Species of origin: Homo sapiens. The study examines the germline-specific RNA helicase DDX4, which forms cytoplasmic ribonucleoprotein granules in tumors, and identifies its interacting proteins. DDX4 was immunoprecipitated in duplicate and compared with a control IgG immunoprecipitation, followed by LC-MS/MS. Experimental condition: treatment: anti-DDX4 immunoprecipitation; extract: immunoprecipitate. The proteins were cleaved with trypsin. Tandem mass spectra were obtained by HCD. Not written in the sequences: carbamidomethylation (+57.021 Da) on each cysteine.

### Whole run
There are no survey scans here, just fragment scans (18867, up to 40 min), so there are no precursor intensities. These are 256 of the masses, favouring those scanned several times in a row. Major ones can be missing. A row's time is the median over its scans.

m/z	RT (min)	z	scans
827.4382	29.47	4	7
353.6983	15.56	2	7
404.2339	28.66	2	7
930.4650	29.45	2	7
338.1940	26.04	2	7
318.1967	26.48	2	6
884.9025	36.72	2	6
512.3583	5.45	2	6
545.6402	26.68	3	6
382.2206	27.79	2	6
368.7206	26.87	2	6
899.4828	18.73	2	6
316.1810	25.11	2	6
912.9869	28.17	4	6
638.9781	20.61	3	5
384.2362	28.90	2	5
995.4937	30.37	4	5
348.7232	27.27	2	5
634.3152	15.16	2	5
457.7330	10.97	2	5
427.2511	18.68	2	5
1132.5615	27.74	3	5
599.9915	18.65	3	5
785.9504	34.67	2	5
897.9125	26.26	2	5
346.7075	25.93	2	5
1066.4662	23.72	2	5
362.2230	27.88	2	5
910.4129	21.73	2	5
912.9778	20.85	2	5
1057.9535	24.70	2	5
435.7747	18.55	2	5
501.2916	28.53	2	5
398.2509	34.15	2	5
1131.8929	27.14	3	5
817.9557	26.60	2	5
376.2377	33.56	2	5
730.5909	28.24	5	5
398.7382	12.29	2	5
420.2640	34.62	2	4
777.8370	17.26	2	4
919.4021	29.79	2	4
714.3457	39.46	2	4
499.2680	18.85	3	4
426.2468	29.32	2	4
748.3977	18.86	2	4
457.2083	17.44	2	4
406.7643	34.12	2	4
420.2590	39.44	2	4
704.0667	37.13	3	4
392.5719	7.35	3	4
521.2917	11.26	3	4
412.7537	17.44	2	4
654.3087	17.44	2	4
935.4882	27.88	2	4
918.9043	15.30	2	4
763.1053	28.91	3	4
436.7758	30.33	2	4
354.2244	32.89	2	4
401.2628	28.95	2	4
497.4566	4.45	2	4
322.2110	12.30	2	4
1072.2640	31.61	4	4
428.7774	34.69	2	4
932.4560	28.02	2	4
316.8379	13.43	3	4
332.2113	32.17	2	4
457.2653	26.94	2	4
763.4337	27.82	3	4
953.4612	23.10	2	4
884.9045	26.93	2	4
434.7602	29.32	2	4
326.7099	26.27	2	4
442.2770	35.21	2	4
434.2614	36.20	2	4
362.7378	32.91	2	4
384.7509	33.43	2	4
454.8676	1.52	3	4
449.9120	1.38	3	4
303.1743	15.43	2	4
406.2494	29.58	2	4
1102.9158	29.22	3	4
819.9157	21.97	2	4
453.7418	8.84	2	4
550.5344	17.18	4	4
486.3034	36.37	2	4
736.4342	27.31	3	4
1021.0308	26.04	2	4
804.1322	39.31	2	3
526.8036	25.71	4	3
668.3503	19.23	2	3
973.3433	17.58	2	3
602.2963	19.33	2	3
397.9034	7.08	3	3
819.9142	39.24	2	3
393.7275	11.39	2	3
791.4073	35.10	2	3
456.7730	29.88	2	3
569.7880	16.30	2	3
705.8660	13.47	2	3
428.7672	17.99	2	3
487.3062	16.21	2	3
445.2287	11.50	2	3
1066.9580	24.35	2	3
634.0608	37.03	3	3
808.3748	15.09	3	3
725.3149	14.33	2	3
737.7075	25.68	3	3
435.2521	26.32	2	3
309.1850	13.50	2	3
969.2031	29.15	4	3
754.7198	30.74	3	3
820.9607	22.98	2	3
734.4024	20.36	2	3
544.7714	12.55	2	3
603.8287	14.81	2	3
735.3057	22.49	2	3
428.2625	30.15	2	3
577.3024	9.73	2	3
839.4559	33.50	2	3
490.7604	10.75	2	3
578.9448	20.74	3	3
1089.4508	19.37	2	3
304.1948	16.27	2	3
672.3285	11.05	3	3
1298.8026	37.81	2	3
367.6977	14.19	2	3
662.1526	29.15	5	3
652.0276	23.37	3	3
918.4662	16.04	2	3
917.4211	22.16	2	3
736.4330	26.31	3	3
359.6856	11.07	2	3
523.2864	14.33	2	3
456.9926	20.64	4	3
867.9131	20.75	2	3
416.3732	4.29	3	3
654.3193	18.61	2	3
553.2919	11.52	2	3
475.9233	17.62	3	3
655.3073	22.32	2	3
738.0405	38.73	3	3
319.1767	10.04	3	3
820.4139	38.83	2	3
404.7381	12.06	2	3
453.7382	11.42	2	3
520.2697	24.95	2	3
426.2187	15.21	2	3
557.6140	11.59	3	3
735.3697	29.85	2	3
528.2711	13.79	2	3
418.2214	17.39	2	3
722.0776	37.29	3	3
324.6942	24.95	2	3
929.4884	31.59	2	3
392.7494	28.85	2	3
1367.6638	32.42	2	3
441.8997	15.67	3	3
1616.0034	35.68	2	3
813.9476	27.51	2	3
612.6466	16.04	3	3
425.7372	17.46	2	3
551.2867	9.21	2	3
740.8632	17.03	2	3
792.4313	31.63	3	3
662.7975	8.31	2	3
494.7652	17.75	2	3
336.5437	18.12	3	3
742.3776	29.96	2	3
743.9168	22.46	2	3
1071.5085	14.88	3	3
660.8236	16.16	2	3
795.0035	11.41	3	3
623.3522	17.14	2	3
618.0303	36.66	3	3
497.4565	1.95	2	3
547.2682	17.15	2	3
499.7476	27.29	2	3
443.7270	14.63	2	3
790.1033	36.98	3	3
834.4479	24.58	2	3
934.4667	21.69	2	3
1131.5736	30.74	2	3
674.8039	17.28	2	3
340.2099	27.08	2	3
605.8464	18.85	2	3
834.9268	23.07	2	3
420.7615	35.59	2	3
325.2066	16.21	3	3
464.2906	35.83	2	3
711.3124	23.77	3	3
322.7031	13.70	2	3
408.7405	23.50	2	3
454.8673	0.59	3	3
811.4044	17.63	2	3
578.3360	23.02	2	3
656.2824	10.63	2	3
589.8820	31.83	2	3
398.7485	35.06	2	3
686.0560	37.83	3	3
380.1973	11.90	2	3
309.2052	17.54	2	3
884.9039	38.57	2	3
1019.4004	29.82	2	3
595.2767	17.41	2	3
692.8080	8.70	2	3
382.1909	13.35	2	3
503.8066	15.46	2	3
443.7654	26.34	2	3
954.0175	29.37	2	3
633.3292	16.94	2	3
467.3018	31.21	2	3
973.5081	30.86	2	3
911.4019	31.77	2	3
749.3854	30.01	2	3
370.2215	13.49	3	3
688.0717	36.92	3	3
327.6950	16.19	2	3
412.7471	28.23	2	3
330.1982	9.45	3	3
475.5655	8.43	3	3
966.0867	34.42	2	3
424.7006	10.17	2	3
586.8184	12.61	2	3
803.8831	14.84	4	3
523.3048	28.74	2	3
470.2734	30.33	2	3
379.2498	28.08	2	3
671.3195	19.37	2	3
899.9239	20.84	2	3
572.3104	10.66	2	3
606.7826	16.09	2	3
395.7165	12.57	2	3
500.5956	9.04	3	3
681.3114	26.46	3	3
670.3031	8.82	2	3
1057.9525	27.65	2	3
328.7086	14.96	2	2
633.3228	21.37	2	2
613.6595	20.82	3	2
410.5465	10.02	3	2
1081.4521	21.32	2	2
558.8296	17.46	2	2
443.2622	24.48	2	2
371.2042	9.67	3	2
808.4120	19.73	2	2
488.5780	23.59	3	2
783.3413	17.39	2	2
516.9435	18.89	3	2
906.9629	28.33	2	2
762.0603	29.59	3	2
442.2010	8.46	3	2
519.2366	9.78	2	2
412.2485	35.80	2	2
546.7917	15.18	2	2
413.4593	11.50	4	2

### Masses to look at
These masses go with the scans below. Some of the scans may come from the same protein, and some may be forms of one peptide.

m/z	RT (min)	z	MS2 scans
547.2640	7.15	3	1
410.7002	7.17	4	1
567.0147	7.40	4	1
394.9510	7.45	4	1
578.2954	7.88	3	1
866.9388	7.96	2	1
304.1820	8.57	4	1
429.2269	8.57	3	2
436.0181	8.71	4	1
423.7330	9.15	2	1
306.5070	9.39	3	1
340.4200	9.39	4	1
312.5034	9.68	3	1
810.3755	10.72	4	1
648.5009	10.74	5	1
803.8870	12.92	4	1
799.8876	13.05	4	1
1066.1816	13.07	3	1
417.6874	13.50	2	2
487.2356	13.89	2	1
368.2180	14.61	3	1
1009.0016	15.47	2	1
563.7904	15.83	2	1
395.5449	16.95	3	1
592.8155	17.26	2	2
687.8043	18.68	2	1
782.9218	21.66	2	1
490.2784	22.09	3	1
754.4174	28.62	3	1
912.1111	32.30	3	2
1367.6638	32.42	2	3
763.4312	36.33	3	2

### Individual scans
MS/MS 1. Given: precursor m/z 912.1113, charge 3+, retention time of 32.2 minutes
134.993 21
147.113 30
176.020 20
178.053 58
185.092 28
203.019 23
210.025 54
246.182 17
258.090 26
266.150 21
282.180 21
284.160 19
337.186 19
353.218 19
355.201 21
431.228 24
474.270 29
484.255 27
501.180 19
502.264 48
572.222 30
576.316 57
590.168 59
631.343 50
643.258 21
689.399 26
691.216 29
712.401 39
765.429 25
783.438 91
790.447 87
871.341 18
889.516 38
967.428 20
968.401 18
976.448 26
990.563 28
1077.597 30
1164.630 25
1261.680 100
Annotated peaks: 147.113 (y1) | 185.092 (internal PS) | 246.182 (y2) | 258.090 (internal PC) | 266.150 (internal PSV-H2O) | 282.180 (internal PLA) | 284.160 (internal PSV) | 337.186 (b4-H2O) | 431.228 (internal PSVF) | 474.270 (a5) | 484.255 (b5-H2O) | 502.264 (b5) | 576.316 (y5) | 590.168 (internal PCCGD) | 631.343 (y12 2+) | 689.399 (y6) | 691.216 (internal PCCGDT) | 712.401 (b7) | 765.429 (b8-H2O) | 783.438 (b8) | 790.447 (y7) | 889.516 (y8) | 976.448 (y18 2+) | 990.563 (y9) | 1077.597 (y10) | 1164.630 (y11) | 1261.680 (y12)
Sequence: APSVFPLAPCCGDTPSSTVTLGCLVK
P(correct): 99%

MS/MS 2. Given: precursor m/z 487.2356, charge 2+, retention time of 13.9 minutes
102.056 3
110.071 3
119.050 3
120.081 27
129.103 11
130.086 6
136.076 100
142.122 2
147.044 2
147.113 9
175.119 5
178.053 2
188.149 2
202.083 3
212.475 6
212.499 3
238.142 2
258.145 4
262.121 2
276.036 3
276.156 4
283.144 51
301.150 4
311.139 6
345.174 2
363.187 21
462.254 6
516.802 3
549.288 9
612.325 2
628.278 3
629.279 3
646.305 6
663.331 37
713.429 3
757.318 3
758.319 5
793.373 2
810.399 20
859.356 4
Annotated peaks: 102.056 (imm. E) | 120.081 (imm. F) | 129.103 (y1-H2O) | 130.086 (y1-NH3) | 136.076 (imm. Y) | 147.113 (y1) | 202.083 (internal NS) | 258.145 (y2-H2O) | 262.121 (internal FN) | 276.156 (y2) | 283.144 (a2) | 301.150 (internal NSV) | 311.139 (b2) | 345.174 (y3-H2O) | 363.187 (y3) | 462.254 (y4) | 549.288 (y5) | 646.305 (y6-NH3) | 663.331 (y6) | 793.373 (y7-NH3) | 810.399 (y7)
Sequence: YFNSVSEK
P(correct): 99%
Source protein: Laminin subunit alpha-1 (LAMA1, P25391)

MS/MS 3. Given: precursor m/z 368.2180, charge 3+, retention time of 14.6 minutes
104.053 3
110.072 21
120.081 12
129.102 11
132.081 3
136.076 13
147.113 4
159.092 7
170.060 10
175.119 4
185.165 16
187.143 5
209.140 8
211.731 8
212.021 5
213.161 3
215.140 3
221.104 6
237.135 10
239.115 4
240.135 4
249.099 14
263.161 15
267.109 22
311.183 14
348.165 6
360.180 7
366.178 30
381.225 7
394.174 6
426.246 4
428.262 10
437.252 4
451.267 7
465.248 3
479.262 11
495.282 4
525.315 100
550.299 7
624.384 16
Annotated peaks: 110.072 (imm. H) | 185.165 (a2) | 209.140 (internal HV-CO) | 213.161 (b2) | 215.140 (y2) | 237.135 (internal HV) | 239.115 (internal EH-CO) | 240.135 (b4 2+) | 249.099 (internal EH-H2O) | 263.161 (y5 2+) | 267.109 (internal EH) | 311.183 (internal PGR) | 348.165 (internal VEH-H2O) | 366.178 (internal VEH) | 381.225 (y7 2+) | 428.262 (y4) | 451.267 (a4) | 465.248 (internal VEHV) | 479.262 (b4) | 495.282 (y9 2+) | 525.315 (y5) | 624.384 (y6)
Sequence: LVEHVPGRPV
P(correct): 99%
Source protein: Laminin subunit alpha-1 (LAMA1, P25391)

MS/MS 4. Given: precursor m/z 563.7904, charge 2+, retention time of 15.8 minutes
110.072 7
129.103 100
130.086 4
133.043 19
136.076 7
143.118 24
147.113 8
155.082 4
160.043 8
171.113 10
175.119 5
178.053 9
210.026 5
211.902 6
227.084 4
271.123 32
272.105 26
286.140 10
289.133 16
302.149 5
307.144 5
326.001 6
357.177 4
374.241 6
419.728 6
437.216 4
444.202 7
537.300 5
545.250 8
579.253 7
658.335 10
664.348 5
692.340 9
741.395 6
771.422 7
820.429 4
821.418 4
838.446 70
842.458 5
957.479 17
Annotated peaks: 129.103 (y1-H2O) | 130.086 (y1-NH3) | 133.043 (a1) | 136.076 (imm. Y) | 147.113 (y1) | 155.082 (internal PG) | 271.123 (b2-H2O) | 272.105 (b2-NH3) | 289.133 (b2) | 302.149 (internal PGF) | 374.241 (y3) | 419.728 (y7 2+) | 537.300 (y4) | 579.253 (internal PGFYN) | 692.340 (internal PGFYNL) | 741.395 (y6) | 821.418 (y7-NH3) | 838.446 (y7)
Sequence: CKPGFYNLK
P(correct): 99%
Source protein: Laminin subunit alpha-1 (LAMA1, P25391)

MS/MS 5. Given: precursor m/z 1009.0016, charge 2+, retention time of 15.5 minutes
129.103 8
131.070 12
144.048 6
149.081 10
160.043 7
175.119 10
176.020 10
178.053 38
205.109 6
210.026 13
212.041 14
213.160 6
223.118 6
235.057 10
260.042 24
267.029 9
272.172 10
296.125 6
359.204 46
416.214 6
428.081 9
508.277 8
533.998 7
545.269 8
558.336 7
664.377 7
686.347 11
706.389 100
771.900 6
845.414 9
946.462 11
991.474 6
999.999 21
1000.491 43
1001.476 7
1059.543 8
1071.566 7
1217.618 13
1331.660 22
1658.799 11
Annotated peaks: 175.119 (y1) | 272.172 (y2) | 359.204 (y3) | 416.214 (b4) | 545.269 (y5) | 686.347 (b7) | 845.414 (y8) | 946.462 (y9) | 999.999 (p-H2O 2+) | 1000.491 (p-NH3 2+) | 1059.543 (y10) | 1217.618 (y12) | 1331.660 (y13) | 1658.799 (b17)
Sequence: KGTENGVNGTLTSNVADSPR
P(correct): 99%
Source protein: Translocating chain-associated membrane protein 1 (TRAM1, Q15629)

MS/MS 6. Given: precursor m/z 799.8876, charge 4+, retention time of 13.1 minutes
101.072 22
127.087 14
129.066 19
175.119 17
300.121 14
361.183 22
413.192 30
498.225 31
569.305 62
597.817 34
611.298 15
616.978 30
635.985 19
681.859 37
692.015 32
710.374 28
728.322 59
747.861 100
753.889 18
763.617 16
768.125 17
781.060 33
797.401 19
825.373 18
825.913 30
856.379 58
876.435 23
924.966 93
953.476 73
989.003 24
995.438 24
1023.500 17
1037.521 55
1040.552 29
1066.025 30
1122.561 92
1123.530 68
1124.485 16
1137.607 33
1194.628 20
Annotated peaks: 101.072 (a2) | 129.066 (b2) | 175.119 (y1) | 300.121 (internal P(+15.99)GE) | 361.183 (y3) | 569.305 (y11 2+) | 597.817 (y12 2+) | 681.859 (y14 2+) | 692.015 (y23 3+) | 710.374 (y15 2+) | 753.889 (y16 2+) | 781.060 (y26 3+) | 856.379 (b10) | 1023.500 (y34 3+) | 1037.521 (y23 2+) | 1040.552 (y10) | 1066.025 (y24 2+) | 1122.561 (y25 2+) | 1137.607 (y11) | 1194.628 (y12)
Sequence: GAP(+15.99)GEKGEGGPP(+15.99)GVAGP(+15.99)P(+15.99)GGSGPAGPP(+15.99)GPQGVKGER
P(correct): 30%
Runners-up: anything else (prob. 70%)
Source protein: Collagen alpha-1(III) chain (COL3A1, P02461), if the peptide is right

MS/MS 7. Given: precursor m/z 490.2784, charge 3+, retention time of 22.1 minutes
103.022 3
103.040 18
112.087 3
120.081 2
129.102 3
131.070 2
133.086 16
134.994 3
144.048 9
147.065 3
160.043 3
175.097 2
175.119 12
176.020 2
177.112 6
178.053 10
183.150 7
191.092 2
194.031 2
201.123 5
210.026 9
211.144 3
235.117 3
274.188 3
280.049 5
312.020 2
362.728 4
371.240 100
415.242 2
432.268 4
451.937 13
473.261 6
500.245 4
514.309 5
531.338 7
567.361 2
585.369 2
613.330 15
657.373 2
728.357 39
Annotated peaks: 112.087 (imm. R-NH3) | 175.119 (y1) | 183.150 (internal PI-CO) | 201.123 (internal VT) | 211.144 (internal PI) | 362.728 (y6-NH3 2+) | 371.240 (y6 2+) | 415.242 (y3-NH3) | 432.268 (y3) | 500.245 (b4) | 514.309 (y4-NH3) | 531.338 (y4) | 567.361 (internal PIVTR) | 613.330 (b5) | 728.357 (b6)
Sequence: EP(+15.99)KELDPIVTRR
P(correct): 35%
Runners-up: anything else (prob. 65%)
Source protein: Laminin subunit alpha-1 (LAMA1, P25391), if the peptide is right

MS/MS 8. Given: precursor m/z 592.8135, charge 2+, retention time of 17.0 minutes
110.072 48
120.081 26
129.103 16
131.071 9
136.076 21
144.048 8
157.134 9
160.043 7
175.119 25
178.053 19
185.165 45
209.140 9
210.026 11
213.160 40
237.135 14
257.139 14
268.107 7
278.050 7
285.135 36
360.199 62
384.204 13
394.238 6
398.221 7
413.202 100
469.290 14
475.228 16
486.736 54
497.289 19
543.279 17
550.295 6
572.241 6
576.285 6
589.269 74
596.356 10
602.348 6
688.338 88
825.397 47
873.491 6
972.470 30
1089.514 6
Annotated peaks: 110.072 (imm. H) | 120.081 (imm. F) | 175.119 (y1) | 185.165 (a2) | 209.140 (internal HV-CO) | 213.160 (b2) | 237.135 (internal HV) | 257.139 (internal FH-CO) | 285.135 (internal FH) | 360.199 (y4) | 384.204 (internal FHV) | 398.221 (internal LFH) | 413.202 (y8 2+) | 469.290 (a4) | 475.228 (y5) | 486.736 (y9 2+) | 497.289 (b4) | 543.279 (y10 2+) | 572.241 (y6-NH3) | 589.269 (y6) | 596.356 (b5) | 688.338 (y7) | 825.397 (y8) | 972.470 (y9)
Sequence: VLFHVNN(+0.98)GAGR
P(correct): 99%
Source protein: Laminin subunit alpha-1 (LAMA1, P25391)

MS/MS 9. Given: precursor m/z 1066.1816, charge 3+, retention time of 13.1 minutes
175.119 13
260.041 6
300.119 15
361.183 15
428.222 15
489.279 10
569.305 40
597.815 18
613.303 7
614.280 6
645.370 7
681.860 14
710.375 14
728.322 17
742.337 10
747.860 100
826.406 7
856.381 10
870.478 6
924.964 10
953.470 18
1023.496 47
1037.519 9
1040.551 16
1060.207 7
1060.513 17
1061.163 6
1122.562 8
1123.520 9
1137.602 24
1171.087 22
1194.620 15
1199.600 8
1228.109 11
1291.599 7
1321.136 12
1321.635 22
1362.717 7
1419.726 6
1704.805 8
Annotated peaks: 175.119 (y1) | 300.119 (internal P(+15.99)GE) | 361.183 (y3) | 489.279 (y4) | 569.305 (y11 2+) | 597.815 (y12 2+) | 614.280 (internal P(+15.99)GEKGE) | 645.370 (y6) | 681.860 (y14 2+) | 710.375 (y15 2+) | 742.337 (b8) | 856.381 (b10) | 870.478 (y8) | 1023.496 (y34 3+) | 1037.519 (y23 2+) | 1040.551 (y10) | 1060.513 (p-NH3 3+) | 1122.562 (y25 2+) | 1137.602 (y11) | 1171.087 (y26 2+) | 1194.620 (y12) | 1199.600 (y27 2+) | 1228.109 (y28 2+) | 1321.136 (y30 2+) | 1321.635 (y30 2+ M+1) | 1362.717 (y14) | 1419.726 (y15)
Sequence: GAP(+15.99)GEKGEGGPP(+15.99)GVAGP(+15.99)P(+15.99)GGSGPAGPP(+15.99)GPQGVKGER
P(correct): 30%
Runners-up: anything else (prob. 70%)
Source protein: Collagen alpha-1(III) chain (COL3A1, P02461), if the peptide is right

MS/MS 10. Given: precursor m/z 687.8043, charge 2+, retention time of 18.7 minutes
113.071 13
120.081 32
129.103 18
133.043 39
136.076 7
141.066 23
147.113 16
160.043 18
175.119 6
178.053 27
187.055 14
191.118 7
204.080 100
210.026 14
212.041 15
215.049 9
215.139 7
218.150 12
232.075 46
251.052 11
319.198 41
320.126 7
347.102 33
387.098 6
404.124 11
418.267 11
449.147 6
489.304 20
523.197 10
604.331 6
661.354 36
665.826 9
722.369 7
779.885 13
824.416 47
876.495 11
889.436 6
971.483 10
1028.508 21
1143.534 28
Annotated peaks: 120.081 (imm. F) | 129.103 (y1-H2O) | 133.043 (a1) | 136.076 (imm. Y) | 147.113 (y1) | 204.080 (a2) | 218.150 (y2) | 232.075 (b2) | 319.198 (y3) | 320.126 (internal DGF) | 347.102 (b3) | 404.124 (b4) | 418.267 (y4) | 489.304 (y5) | 604.331 (y6) | 661.354 (y7) | 824.416 (y8) | 971.483 (y9) | 1028.508 (y10) | 1143.534 (y11)
Sequence: CADGFYGDAVTAK
P(correct): 99%
Source protein: Laminin subunit alpha-1 (LAMA1, P25391)

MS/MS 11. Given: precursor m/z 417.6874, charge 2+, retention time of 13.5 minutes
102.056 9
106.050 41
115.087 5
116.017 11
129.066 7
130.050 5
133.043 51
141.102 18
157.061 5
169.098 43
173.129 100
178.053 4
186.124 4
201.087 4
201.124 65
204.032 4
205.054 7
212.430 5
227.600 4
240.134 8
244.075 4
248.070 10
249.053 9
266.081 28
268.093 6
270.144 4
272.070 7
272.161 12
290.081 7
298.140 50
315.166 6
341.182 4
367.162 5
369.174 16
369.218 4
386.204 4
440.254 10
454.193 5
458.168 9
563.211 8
Annotated peaks: 102.056 (imm. E) | 106.050 (y1) | 133.043 (imm. C(cam)) | 141.102 (internal AP-CO) | 169.098 (internal AP) | 173.129 (a2) | 201.087 (internal AE) | 201.124 (b2) | 240.134 (internal APA) | 248.070 (y2-H2O) | 266.081 (y2) | 272.070 (internal EC-H2O) | 272.161 (b3) | 290.081 (internal EC) | 298.140 (internal PAE) | 369.218 (b4) | 440.254 (b5) | 458.168 (internal PAEC) | 563.211 (y5)
Sequence: SLAPAECS
P(correct): 60%
Runners-up: TVAPAECS (prob. 20%); anything else (prob. 20%)
The evidence is split between these peptides.

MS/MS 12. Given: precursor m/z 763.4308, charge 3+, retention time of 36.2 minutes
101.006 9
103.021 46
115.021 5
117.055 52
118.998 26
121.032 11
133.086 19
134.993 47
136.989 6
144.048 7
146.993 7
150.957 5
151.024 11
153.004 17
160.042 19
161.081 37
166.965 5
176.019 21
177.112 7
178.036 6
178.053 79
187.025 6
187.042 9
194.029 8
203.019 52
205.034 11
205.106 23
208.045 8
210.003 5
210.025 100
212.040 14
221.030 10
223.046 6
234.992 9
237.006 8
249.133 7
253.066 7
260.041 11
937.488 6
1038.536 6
Annotated peaks: none made
Sequence: unassigned

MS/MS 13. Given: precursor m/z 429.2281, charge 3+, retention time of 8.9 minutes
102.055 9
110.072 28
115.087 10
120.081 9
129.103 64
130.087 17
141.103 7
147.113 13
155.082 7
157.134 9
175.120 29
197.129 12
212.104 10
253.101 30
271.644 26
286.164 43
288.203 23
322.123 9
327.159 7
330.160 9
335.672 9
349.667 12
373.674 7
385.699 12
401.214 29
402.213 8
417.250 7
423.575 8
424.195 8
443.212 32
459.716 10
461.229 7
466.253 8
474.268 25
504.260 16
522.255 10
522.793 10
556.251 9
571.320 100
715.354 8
Annotated peaks: 102.055 (imm. E) | 129.103 (b2 2+) | 155.082 (internal PG) | 175.120 (y1) | 212.104 (internal PN) | 286.164 (y5 2+) | 288.203 (y2) | 349.667 (b6-NH3 2+) | 417.250 (y3) | 474.268 (y4) | 504.260 (b4) | 571.320 (y5) | 715.354 (b6)
Sequence: KKSCPNPGEIR
P(correct): 99%
Source protein: Complement decay-accelerating factor (CD55, P08174)

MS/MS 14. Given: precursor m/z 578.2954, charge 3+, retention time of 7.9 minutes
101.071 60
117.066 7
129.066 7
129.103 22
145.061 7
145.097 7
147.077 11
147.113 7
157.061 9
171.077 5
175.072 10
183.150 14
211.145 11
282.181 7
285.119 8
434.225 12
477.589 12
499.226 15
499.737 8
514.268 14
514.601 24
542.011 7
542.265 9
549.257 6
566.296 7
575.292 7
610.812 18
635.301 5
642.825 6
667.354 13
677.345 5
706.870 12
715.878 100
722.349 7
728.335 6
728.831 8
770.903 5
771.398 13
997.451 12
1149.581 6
Annotated peaks: 101.071 (imm. Q) | 129.103 (y1-H2O) | 147.077 (a2) | 147.113 (y1) | 157.061 (b2-H2O) | 175.072 (b2) | 183.150 (internal PL-CO) | 211.145 (internal PL) | 282.181 (internal PLA) | 285.119 (b3-H2O) | 434.225 (y4) | 477.589 (y13 3+) | 549.257 (y5) | 566.296 (b6-H2O) | 575.292 (y10 2+) | 610.812 (y11 2+) | 667.354 (y12 2+) | 677.345 (y6) | 706.870 (y13-H2O 2+) | 715.878 (y13 2+) | 770.903 (y14-H2O 2+) | 771.398 (y14-NH3 2+) | 1149.581 (y10)
Sequence: SSQPLASKQEKDGTEK
P(correct): 99%
Source protein: High mobility group protein HMG-I/HMG-Y (HMGA1, P17096)

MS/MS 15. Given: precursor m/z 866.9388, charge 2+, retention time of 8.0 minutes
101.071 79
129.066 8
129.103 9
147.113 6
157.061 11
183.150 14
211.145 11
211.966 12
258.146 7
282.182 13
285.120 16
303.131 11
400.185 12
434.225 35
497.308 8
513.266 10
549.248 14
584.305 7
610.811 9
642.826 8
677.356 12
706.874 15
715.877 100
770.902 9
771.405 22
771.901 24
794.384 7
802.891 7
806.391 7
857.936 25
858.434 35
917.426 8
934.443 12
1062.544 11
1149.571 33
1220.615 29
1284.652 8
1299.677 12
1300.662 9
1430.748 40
The same neutral mass as scan 14, in a different charge state and at about the same time. Recurring here: scan 14's y1, y4, y5, y6, y10, y11 2+ and y13 2+.
Annotated peaks: 101.071 (imm. Q) | 129.103 (y1-H2O) | 147.113 (y1) | 157.061 (b2-H2O) | 183.150 (internal PL-CO) | 211.145 (internal PL) | 258.146 (y2-H2O) | 282.182 (internal PLA) | 285.120 (b3-H2O) | 303.131 (b3) | 400.185 (b4) | 434.225 (y4) | 497.308 (internal PLASK) | 513.266 (b5) | 549.248 (y5) | 584.305 (b6) | 610.811 (y11 2+) | 677.356 (y6) | 706.874 (y13-H2O 2+) | 715.877 (y13 2+) | 770.902 (y14-H2O 2+) | 771.405 (y14-NH3 2+) | 771.901 (y14-NH3 2+ M+1) | 806.391 (y7) | 857.936 (p-H2O 2+) | 858.434 (p-NH3 2+) | 917.426 (y8-NH3) | 934.443 (y8) | 1062.544 (y9) | 1149.571 (y10) | 1220.615 (y11) | 1430.748 (y13)
Sequence: SSQPLASKQEKDGTEK
P(correct): 99%
Source protein: High mobility group protein HMG-I/HMG-Y (HMGA1, P17096)

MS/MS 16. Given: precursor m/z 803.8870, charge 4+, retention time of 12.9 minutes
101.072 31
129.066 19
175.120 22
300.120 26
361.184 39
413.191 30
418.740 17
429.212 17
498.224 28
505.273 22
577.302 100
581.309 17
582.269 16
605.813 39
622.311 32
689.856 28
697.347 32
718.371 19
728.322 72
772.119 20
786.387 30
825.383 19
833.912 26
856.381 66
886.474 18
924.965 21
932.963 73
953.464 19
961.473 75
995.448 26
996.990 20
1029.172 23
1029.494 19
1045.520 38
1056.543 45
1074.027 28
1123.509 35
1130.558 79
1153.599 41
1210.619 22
Annotated peaks: 101.072 (a2) | 129.066 (b2) | 175.120 (y1) | 300.120 (internal P(+15.99)GE) | 361.184 (y3) | 577.302 (y11 2+) | 605.813 (y12 2+) | 689.856 (y14 2+) | 697.347 (y23 3+) | 718.371 (y15 2+) | 786.387 (y26 3+) | 856.381 (b10) | 886.474 (y8) | 1045.520 (y23 2+) | 1056.543 (y10) | 1074.027 (y24 2+) | 1123.509 (b13) | 1130.558 (y25 2+) | 1153.599 (y11) | 1210.619 (y12)
Sequence: GAP(+15.99)GEKGEGGPP(+15.99)GVAGP(+15.99)P(+15.99)GGSGPAGPP(+15.99)GP(+15.99)QGVKGER
P(correct): 35%
Runners-up: anything else (prob. 65%)
Source protein: Collagen alpha-1(III) chain (COL3A1, P02461), if the peptide is right

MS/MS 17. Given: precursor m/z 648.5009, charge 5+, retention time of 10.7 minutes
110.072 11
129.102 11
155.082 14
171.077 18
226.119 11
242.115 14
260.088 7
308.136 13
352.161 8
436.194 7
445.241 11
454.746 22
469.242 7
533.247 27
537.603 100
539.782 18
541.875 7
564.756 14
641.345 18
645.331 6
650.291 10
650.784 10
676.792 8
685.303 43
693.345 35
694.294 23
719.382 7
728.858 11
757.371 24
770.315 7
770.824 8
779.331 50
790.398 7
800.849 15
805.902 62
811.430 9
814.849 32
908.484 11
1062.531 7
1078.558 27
Annotated peaks: 110.072 (imm. H) | 129.102 (y1-H2O) | 155.082 (internal PG) | 171.077 (internal P(+15.99)G) | 226.119 (internal GAP) | 242.115 (internal P(+15.99)GA) | 260.088 (b3) | 308.136 (internal P(+15.99)GH) | 445.241 (y5) | 454.746 (y10 2+) | 533.247 (internal PGAP(+15.99)GH) | 537.603 (y18 3+) | 539.782 (y12 2+) | 650.784 (b14 2+) | 693.345 (y15 2+) | 694.294 (b15 2+) | 728.858 (y16 2+) | 757.371 (y17 2+) | 770.824 (b17-NH3 2+) | 779.331 (b17 2+) | 805.902 (y18 2+) | 811.430 (y9) | 814.849 (b18 2+) | 908.484 (y10) | 1078.558 (y12)
Sequence: DGSP(+15.99)GGKGDRGENGSP(+15.99)GAPGAP(+15.99)GHP(+15.99)GPP(+15.99)GPVGP(+15.99)AGK
P(correct): 30%
Runners-up: anything else (prob. 70%)
Source protein: Collagen alpha-1(III) chain (COL3A1, P02461), if the peptide is right

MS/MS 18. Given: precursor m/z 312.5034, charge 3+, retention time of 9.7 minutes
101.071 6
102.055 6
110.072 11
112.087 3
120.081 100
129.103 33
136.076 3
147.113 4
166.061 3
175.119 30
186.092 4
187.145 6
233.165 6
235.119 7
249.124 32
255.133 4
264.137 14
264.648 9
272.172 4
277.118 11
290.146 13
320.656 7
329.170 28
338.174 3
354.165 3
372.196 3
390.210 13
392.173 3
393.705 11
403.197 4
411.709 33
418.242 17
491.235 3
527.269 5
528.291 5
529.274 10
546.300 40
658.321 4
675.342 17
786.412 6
Annotated peaks: 101.071 (imm. Q) | 102.055 (imm. E) | 112.087 (imm. R-NH3) | 120.081 (imm. F) | 175.119 (y1) | 233.165 (a2) | 249.124 (internal FE-CO) | 264.648 (y4-H2O 2+) | 277.118 (internal FE) | 290.146 (y2) | 329.170 (y5-H2O 2+) | 338.174 (y5 2+) | 372.196 (b3-H2O) | 403.197 (y6-NH3 2+) | 411.709 (y6 2+) | 418.242 (y3) | 528.291 (y4-H2O) | 529.274 (y4-NH3) | 546.300 (y4) | 658.321 (y5-NH3) | 675.342 (y5)
Sequence: IFEQKDR
P(correct): 99%
Source protein: Eukaryotic translation initiation factor 3 subunit B (EIF3B, P55884)

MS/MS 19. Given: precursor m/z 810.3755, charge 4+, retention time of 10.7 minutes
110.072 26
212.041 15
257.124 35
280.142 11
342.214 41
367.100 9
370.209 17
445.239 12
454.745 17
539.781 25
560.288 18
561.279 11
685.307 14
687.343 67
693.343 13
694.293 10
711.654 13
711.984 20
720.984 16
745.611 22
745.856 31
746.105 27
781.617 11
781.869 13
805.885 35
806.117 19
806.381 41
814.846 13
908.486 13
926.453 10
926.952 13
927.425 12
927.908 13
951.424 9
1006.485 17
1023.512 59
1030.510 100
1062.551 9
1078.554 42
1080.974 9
Annotated peaks: 110.072 (imm. H) | 370.209 (y4-H2O) | 445.239 (y5) | 454.745 (y10 2+) | 539.781 (y12 2+) | 561.279 (y19 3+) | 693.343 (y15 2+) | 694.293 (b15 2+) | 720.984 (b24 3+) | 781.617 (y35 4+) | 781.869 (y35 4+ M+1) | 805.885 (y18 2+) | 806.117 (p-NH3 4+) | 806.381 (y18 2+ M+1) | 814.846 (b18 2+) | 908.486 (y10) | 926.453 (y21 2+) | 926.952 (y21 2+ M+1) | 1078.554 (y12) | 1080.974 (b24 2+)
Sequence: DGSP(+15.99)GGKGDRGENGSP(+15.99)GAPGAP(+15.99)GHP(+15.99)GPP(+15.99)GPVGP(+15.99)AGK
P(correct): 30%
Runners-up: anything else (prob. 70%)
Source protein: Collagen alpha-1(III) chain (COL3A1, P02461), if the peptide is right

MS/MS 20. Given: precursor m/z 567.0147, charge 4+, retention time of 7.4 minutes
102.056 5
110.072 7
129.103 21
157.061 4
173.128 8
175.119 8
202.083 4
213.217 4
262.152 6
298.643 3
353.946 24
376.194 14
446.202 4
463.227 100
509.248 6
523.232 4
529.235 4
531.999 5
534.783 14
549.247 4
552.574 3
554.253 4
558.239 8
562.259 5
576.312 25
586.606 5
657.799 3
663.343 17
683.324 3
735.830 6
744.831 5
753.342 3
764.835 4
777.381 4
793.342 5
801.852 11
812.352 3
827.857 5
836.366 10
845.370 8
Annotated peaks: 102.056 (imm. E) | 110.072 (imm. H) | 175.119 (y1) | 202.083 (internal SN) | 262.152 (y2) | 298.643 (b5 2+) | 376.194 (y3) | 446.202 (y4-NH3) | 463.227 (y4) | 509.248 (b4) | 576.312 (y5) | 657.799 (b12 2+) | 663.343 (y6) | 735.830 (b14-H2O 2+) | 744.831 (b14 2+) | 777.381 (y7) | 793.342 (b15-NH3 2+) | 801.852 (b15 2+) | 812.352 (b7) | 836.366 (b16-H2O 2+) | 845.370 (b16 2+)
Sequence: KENHSSEGTKESSSNSLSNSR
P(correct): 99%
Source protein: Putative RNA-binding protein 15B (RBM15B, Q8NDT2)

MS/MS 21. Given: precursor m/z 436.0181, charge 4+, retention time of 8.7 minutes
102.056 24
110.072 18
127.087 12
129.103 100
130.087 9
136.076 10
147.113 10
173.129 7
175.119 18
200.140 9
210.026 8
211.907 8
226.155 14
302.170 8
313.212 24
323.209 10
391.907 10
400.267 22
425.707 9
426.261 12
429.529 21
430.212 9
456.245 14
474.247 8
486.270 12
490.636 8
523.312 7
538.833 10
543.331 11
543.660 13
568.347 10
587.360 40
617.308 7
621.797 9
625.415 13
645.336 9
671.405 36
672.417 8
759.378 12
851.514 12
Annotated peaks: 102.056 (imm. E) | 129.103 (y1-H2O) | 130.087 (y1-NH3) | 147.113 (y1) | 173.129 (a2) | 313.212 (y5 2+) | 323.209 (internal PPK) | 391.907 (y10 3+) | 400.267 (y3) | 426.261 (y7 2+) | 490.636 (y13 3+) | 538.833 (y9 2+) | 543.331 (y15 3+) | 568.347 (b6) | 587.360 (y10 2+) | 625.415 (y5) | 671.405 (b13 2+) | 851.514 (y7)
Sequence: LSAKPAPPKPEPKPRK
P(correct): 95%
Runners-up: LSAKPAPPKPEPRPKK (prob. 5%)
The evidence is split between these peptides.
Source protein: High mobility group nucleosome-binding domain-containing protein 3 (HMGN3, Q15651)

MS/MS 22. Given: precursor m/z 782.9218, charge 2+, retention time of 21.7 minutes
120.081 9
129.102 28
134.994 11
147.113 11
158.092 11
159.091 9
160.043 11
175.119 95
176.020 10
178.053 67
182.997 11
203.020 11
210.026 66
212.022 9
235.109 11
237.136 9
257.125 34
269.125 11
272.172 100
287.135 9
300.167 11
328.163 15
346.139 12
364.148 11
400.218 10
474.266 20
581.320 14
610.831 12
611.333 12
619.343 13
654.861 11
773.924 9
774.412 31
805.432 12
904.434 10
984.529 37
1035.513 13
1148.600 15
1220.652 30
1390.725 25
Annotated peaks: 158.092 (y1-NH3) | 159.091 (imm. W) | 175.119 (y1) | 257.125 (b3) | 269.125 (internal PGN) | 287.135 (y2-NH3) | 300.167 (a4) | 328.163 (b4) | 400.218 (y3-NH3) | 581.320 (b6) | 610.831 (y10-NH3 2+) | 611.333 (y10-NH3 2+ M+1) | 619.343 (y10 2+) | 654.861 (y11 2+) | 773.924 (p-H2O 2+) | 774.412 (p-NH3 2+) | 984.529 (y8) | 1035.513 (b10) | 1148.600 (b11) | 1220.652 (y10-NH3) | 1390.725 (b13)
Sequence: AANAPRPGNWILER
P(correct): 90%
Source protein: Laminin subunit alpha-1 (LAMA1, P25391)

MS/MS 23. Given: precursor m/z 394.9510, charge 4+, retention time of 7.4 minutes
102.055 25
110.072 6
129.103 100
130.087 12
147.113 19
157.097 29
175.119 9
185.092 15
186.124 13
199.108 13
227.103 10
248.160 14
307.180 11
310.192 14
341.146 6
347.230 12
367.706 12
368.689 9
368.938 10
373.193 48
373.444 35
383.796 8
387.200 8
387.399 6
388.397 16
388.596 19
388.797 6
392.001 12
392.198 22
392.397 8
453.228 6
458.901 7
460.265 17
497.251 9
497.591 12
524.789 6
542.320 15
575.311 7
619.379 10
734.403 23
Annotated peaks: 102.055 (imm. E) | 129.103 (y1-H2O) | 130.087 (y1-NH3) | 147.113 (y1) | 157.097 (a2) | 185.092 (b2) | 248.160 (y2) | 307.180 (y9 3+) | 310.192 (y6 2+) | 341.146 (internal PEN) | 347.230 (y3) | 367.706 (y7 2+) | 373.193 (y14 4+) | 373.444 (y14 4+ M+1) | 460.265 (y9 2+) | 497.251 (y14 3+) | 524.789 (y10 2+) | 575.311 (y11 2+) | 619.379 (y6) | 734.403 (y7)
Sequence: SPENTEGKDGSKVTK
P(correct): 99%
Source protein: High mobility group nucleosome-binding domain-containing protein 3 (HMGN3, Q15651)

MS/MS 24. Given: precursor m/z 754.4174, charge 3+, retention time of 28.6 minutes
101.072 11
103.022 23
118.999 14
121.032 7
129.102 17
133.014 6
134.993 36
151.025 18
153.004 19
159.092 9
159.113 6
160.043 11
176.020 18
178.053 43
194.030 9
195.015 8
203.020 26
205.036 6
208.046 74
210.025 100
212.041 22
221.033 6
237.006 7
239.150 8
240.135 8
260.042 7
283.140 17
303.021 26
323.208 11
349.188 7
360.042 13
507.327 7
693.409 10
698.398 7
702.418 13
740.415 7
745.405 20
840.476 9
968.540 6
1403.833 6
Annotated peaks: none made
Sequence: unknown

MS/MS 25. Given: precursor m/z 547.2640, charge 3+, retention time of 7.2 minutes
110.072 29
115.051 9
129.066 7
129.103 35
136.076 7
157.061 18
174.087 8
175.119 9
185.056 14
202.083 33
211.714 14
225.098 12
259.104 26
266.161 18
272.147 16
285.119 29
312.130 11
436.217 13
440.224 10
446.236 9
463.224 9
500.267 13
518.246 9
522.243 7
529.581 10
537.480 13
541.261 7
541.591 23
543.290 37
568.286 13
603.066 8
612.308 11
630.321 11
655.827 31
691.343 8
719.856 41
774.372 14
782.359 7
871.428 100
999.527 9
Annotated peaks: 110.072 (imm. H) | 129.066 (internal GA) | 174.087 (a2) | 175.119 (y1) | 185.056 (b2-NH3) | 202.083 (b2) | 225.098 (internal SH) | 259.104 (b3) | 266.161 (internal HK) | 272.147 (y5 2+) | 312.130 (b4-H2O) | 436.217 (y9 2+) | 440.224 (internal SSHK) | 446.236 (y4) | 500.267 (y10 2+) | 541.261 (p-H2O 3+) | 541.591 (p-NH3 3+) | 543.290 (y5) | 612.308 (y12 2+) | 630.321 (y6) | 655.827 (y13 2+) | 691.343 (y14 2+) | 719.856 (y15 2+) | 774.372 (y8) | 871.428 (y9) | 999.527 (y10)
Sequence: SNGASSHKPGSSPSSPR
P(correct): 99%
Source protein: Syntabulin (SYBU, Q9NX95)

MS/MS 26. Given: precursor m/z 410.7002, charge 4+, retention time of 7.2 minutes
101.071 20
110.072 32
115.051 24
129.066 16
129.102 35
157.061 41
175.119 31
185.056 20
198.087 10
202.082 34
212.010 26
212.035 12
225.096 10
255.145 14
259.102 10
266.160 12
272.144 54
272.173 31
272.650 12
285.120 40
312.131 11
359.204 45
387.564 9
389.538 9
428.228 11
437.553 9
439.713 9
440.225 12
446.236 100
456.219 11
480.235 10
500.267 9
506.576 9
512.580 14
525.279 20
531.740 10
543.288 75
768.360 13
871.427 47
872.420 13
The same neutral mass as scan 25, at another charge and at about the same time. Shared peaks include that scan's b2, b3, y1, y4, y5, y9 and y10 2+.
Annotated peaks: 101.071 (internal GA-CO) | 110.072 (imm. H) | 129.066 (internal GA) | 175.119 (y1) | 185.056 (b2-NH3) | 202.082 (b2) | 225.096 (internal SH) | 255.145 (y2-NH3) | 259.102 (b3) | 266.160 (internal HK) | 272.173 (y2) | 312.131 (b4-H2O) | 359.204 (y3) | 428.228 (y4-H2O) | 437.553 (y13 3+) | 440.225 (internal SSHK) | 446.236 (y4) | 480.235 (y15 3+) | 500.267 (y10 2+) | 525.279 (y5-H2O) | 543.288 (y5) | 768.360 (y16-NH3 2+) | 871.427 (y9)
Sequence: SNGASSHKPGSSPSSPR
P(correct): 99%
Source protein: Syntabulin (SYBU, Q9NX95)

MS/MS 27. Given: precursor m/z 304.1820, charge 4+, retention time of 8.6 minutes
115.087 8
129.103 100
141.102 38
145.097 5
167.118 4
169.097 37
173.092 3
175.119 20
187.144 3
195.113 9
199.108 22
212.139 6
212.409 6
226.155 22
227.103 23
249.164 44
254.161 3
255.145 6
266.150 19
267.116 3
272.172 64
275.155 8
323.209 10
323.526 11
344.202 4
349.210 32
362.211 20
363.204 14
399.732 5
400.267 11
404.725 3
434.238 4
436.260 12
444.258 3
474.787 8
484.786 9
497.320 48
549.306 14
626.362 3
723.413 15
Annotated peaks: 129.103 (y1-H2O) | 141.102 (a2) | 167.118 (internal PP-CO) | 169.097 (b2) | 195.113 (internal PP) | 199.108 (internal PE-CO) | 226.155 (y2-H2O) | 227.103 (internal PE) | 249.164 (y4 2+) | 254.161 (internal PR) | 266.150 (b3) | 323.209 (internal PPK) | 349.210 (y9 3+) | 362.211 (y6 2+) | 363.204 (b4) | 400.267 (y3) | 474.787 (y8 2+) | 497.320 (y4) | 549.306 (internal PPKPE) | 626.362 (y5) | 723.413 (y6)
Sequence: PAPPKPEPRPK
P(correct): 50%
Runners-up: PAPPKPEPKPR (prob. 40%)
The evidence is split between these peptides.

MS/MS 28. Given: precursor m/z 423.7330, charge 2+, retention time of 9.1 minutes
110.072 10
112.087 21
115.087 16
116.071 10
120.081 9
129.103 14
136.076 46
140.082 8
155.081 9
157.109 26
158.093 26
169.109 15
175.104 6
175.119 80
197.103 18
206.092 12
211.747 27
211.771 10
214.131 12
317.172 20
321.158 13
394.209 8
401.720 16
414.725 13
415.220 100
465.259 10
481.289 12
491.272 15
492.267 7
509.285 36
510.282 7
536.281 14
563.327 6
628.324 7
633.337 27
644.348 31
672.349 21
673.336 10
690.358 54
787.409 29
Annotated peaks: 112.087 (imm. R-NH3) | 136.076 (imm. Y) | 155.081 (internal GP) | 157.109 (y1-H2O) | 158.093 (y1-NH3) | 175.119 (y1) | 197.103 (b2-NH3) | 214.131 (b2) | 317.172 (y5 2+) | 321.158 (y2-NH3) | 414.725 (p-H2O 2+) | 415.220 (p-NH3 2+) | 481.289 (a5) | 491.272 (b5-H2O) | 509.285 (b5) | 536.281 (y4) | 633.337 (y5) | 672.349 (b6) | 673.336 (y6-NH3) | 690.358 (y6)
Sequence: RGPPTYR
P(correct): 99%
Source protein: Laminin subunit alpha-1 (LAMA1, P25391)

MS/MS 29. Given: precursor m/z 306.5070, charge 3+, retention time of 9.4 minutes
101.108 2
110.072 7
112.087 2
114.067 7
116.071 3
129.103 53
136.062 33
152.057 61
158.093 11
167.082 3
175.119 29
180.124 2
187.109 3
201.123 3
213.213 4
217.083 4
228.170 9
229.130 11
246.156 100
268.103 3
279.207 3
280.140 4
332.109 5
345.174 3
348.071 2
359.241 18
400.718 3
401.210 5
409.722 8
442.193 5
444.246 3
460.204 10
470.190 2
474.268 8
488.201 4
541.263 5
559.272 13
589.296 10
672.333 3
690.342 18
Annotated peaks: 101.108 (imm. K) | 112.087 (imm. R-NH3) | 158.093 (y1-NH3) | 175.119 (y1) | 180.124 (y3 2+) | 217.083 (internal TD) | 228.170 (b2) | 229.130 (y2-NH3) | 246.156 (y2) | 280.140 (b5 2+) | 332.109 (internal TDD) | 345.174 (internal KTD) | 359.241 (y3) | 400.718 (y7-H2O 2+) | 401.210 (y7-NH3 2+) | 409.722 (y7 2+) | 444.246 (b4) | 460.204 (internal KTDD) | 474.268 (y4) | 541.263 (b5-H2O) | 559.272 (b5) | 589.296 (y5) | 672.333 (y6-H2O) | 690.342 (y6)
Sequence: VKTDDIAR
P(correct): 99%
Source protein: Protein FAM98B (FAM98B, Q52LJ0)

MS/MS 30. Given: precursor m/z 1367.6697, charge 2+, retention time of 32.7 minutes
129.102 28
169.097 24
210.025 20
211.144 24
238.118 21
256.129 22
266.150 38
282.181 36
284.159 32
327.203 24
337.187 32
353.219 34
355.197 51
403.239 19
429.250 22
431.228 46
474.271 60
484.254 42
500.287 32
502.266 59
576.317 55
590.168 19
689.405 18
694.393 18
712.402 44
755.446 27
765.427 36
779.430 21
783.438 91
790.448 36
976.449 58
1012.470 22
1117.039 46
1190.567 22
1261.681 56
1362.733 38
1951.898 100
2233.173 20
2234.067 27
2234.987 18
The same neutral mass as scan 1, at another charge and at about the same time. Recurring here: that scan's b5, b7, b8, y5, y6, y7, y12 and y18 2+.
Annotated peaks: 129.102 (y1-H2O) | 169.097 (b2) | 211.144 (internal PL) | 238.118 (b3-H2O) | 256.129 (b3) | 266.150 (internal PSV-H2O) | 282.181 (internal PLA) | 284.159 (internal PSV) | 327.203 (a4) | 337.187 (b4-H2O) | 355.197 (b4) | 429.250 (internal FPLA) | 431.228 (internal PSVF) | 474.271 (a5) | 484.254 (b5-H2O) | 502.266 (b5) | 576.317 (y5) | 590.168 (internal PCCGD) | 689.405 (y6) | 694.393 (b7-H2O) | 712.402 (b7) | 755.446 (a8) | 765.427 (b8-H2O) | 783.438 (b8) | 790.448 (y7) | 976.449 (y18 2+) | 1117.039 (y21 2+) | 1190.567 (y22 2+) | 1261.681 (y12) | 1362.733 (y13) | 1951.898 (y18)
Sequence: APSVFPLAPCCGDTPSSTVTLGCLVK
P(correct): 90%

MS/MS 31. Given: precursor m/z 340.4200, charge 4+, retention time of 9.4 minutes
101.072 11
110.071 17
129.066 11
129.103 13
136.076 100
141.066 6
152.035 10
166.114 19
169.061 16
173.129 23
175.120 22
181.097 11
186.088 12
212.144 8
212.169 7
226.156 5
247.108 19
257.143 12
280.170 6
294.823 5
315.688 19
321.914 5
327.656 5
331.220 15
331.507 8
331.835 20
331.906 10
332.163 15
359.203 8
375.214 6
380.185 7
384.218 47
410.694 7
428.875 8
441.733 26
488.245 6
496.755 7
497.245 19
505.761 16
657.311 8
Annotated peaks: 101.072 (imm. Q) | 110.071 (imm. H) | 136.076 (imm. Y) | 166.114 (y2 2+) | 169.061 (b2-NH3) | 175.120 (y1) | 186.088 (b2) | 280.170 (y4 2+) | 294.823 (y7 3+) | 315.688 (y5 2+) | 331.220 (y2) | 375.214 (y6-H2O 2+) | 384.218 (y6 2+) | 441.733 (y7 2+) | 496.755 (y8-H2O 2+) | 497.245 (y8-NH3 2+) | 505.761 (y8 2+)
Sequence: GQYQDHAIDRR
P(correct): 99%
Source protein: Scaffold attachment factor B2 (SAFB2, Q14151)

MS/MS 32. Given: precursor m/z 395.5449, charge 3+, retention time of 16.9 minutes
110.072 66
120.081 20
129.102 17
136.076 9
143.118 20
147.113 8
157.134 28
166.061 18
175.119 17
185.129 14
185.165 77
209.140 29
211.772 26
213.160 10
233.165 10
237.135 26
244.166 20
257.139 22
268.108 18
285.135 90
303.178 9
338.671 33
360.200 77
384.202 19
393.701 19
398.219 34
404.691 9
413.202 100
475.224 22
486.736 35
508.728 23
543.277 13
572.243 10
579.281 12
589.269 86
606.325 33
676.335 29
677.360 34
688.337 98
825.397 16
Same neutral mass as scan 8, at another charge and at about the same time. The peaks in common include scan 8's y4, y5, y6, y7, y8, y8 2+, y9 2+ and y10 2+.
Annotated peaks: 110.072 (imm. H) | 120.081 (imm. F) | 175.119 (y1) | 185.165 (a2) | 209.140 (internal HV-CO) | 213.160 (b2) | 237.135 (internal HV) | 257.139 (internal FH-CO) | 285.135 (internal FH) | 303.178 (y3) | 360.200 (y4) | 384.202 (internal FHV) | 398.219 (internal LFH) | 404.691 (y8-NH3 2+) | 413.202 (y8 2+) | 475.224 (y5) | 486.736 (y9 2+) | 543.277 (y10 2+) | 572.243 (y6-NH3) | 589.269 (y6) | 688.337 (y7) | 825.397 (y8)
Sequence: VLFHVNN(+0.98)GAGR
P(correct): 99%
Source protein: Laminin subunit alpha-1 (LAMA1, P25391)

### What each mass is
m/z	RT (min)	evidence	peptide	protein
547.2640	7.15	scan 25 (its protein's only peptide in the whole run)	SNGASSHKPGSSPSSPR	SYBU (rests on one peptide)
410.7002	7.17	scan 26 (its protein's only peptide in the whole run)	SNGASSHKPGSSPSSPR	SYBU (rests on one peptide)
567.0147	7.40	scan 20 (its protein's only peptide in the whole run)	KENHSSEGTKESSSNSLSNSR	RBM15B (rests on one peptide)
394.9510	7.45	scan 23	SPENTEGKDGSKVTK	HMGN3
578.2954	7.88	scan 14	SSQPLASKQEKDGTEK	HMGA1
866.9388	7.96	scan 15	SSQPLASKQEKDGTEK	HMGA1
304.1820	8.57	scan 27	PAPPKPEPRPK (uncertain)	-
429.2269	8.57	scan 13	KKSCPNPGEIR	CD55
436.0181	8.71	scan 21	LSAKPAPPKPEPKPRK	HMGN3
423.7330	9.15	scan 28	RGPPTYR	LAMA1
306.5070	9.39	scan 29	VKTDDIAR	FAM98B
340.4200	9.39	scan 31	GQYQDHAIDRR	SAFB2
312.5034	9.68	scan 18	IFEQKDR	EIF3B
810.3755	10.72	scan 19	DGSP(+15.99)GGKGDRGENGSP(+15.99)GAPGAP(+15.99)GHP(+15.99)GPP(+15.99)GPVGP(+15.99)AGK (only a guess)	COL3A1, if the peptide is right
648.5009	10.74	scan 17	DGSP(+15.99)GGKGDRGENGSP(+15.99)GAPGAP(+15.99)GHP(+15.99)GPP(+15.99)GPVGP(+15.99)AGK (only a guess)	COL3A1, if the peptide is right
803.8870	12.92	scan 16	GAP(+15.99)GEKGEGGPP(+15.99)GVAGP(+15.99)P(+15.99)GGSGPAGPP(+15.99)GP(+15.99)QGVKGER (only a guess)	COL3A1, if the peptide is right
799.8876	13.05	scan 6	GAP(+15.99)GEKGEGGPP(+15.99)GVAGP(+15.99)P(+15.99)GGSGPAGPP(+15.99)GPQGVKGER (only a guess)	COL3A1, if the peptide is right
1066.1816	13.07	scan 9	GAP(+15.99)GEKGEGGPP(+15.99)GVAGP(+15.99)P(+15.99)GGSGPAGPP(+15.99)GPQGVKGER (only a guess)	COL3A1, if the peptide is right
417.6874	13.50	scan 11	SLAPAECS (uncertain)	-
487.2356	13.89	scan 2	YFNSVSEK	LAMA1
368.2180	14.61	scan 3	LVEHVPGRPV	LAMA1
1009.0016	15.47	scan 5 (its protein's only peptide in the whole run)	KGTENGVNGTLTSNVADSPR	TRAM1 (rests on one peptide)
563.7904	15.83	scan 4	CKPGFYNLK	LAMA1
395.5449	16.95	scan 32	VLFHVNN(+0.98)GAGR	LAMA1
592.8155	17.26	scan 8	VLFHVNN(+0.98)GAGR	LAMA1
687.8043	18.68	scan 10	CADGFYGDAVTAK	LAMA1
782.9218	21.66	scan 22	AANAPRPGNWILER	LAMA1
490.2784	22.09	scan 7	EP(+15.99)KELDPIVTRR (only a guess)	LAMA1, if the peptide is right
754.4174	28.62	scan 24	unlabelled	-
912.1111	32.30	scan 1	APSVFPLAPCCGDTPSSTVTLGCLVK	-
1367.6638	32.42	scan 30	APSVFPLAPCCGDTPSSTVTLGCLVK	-
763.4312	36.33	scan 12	unlabelled	-

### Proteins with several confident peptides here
- Scans 2, 3, 4, 8, 10, 22, 28 and 32: 7 peptides of Laminin subunit alpha-1 (LAMA1, P25391). These scans cover residues 52-61, 126-139, 169-175, 485-493, 885-897, 1296-1303 and 2949-2959 of its 3075 residues. Scan 7 may belong here too.
- Scans 21 and 23: 2 peptides of High mobility group nucleosome-binding domain-containing protein 3 (HMGN3, Q15651). These scans cover residues 6-20 and 30-45 of its 99 residues.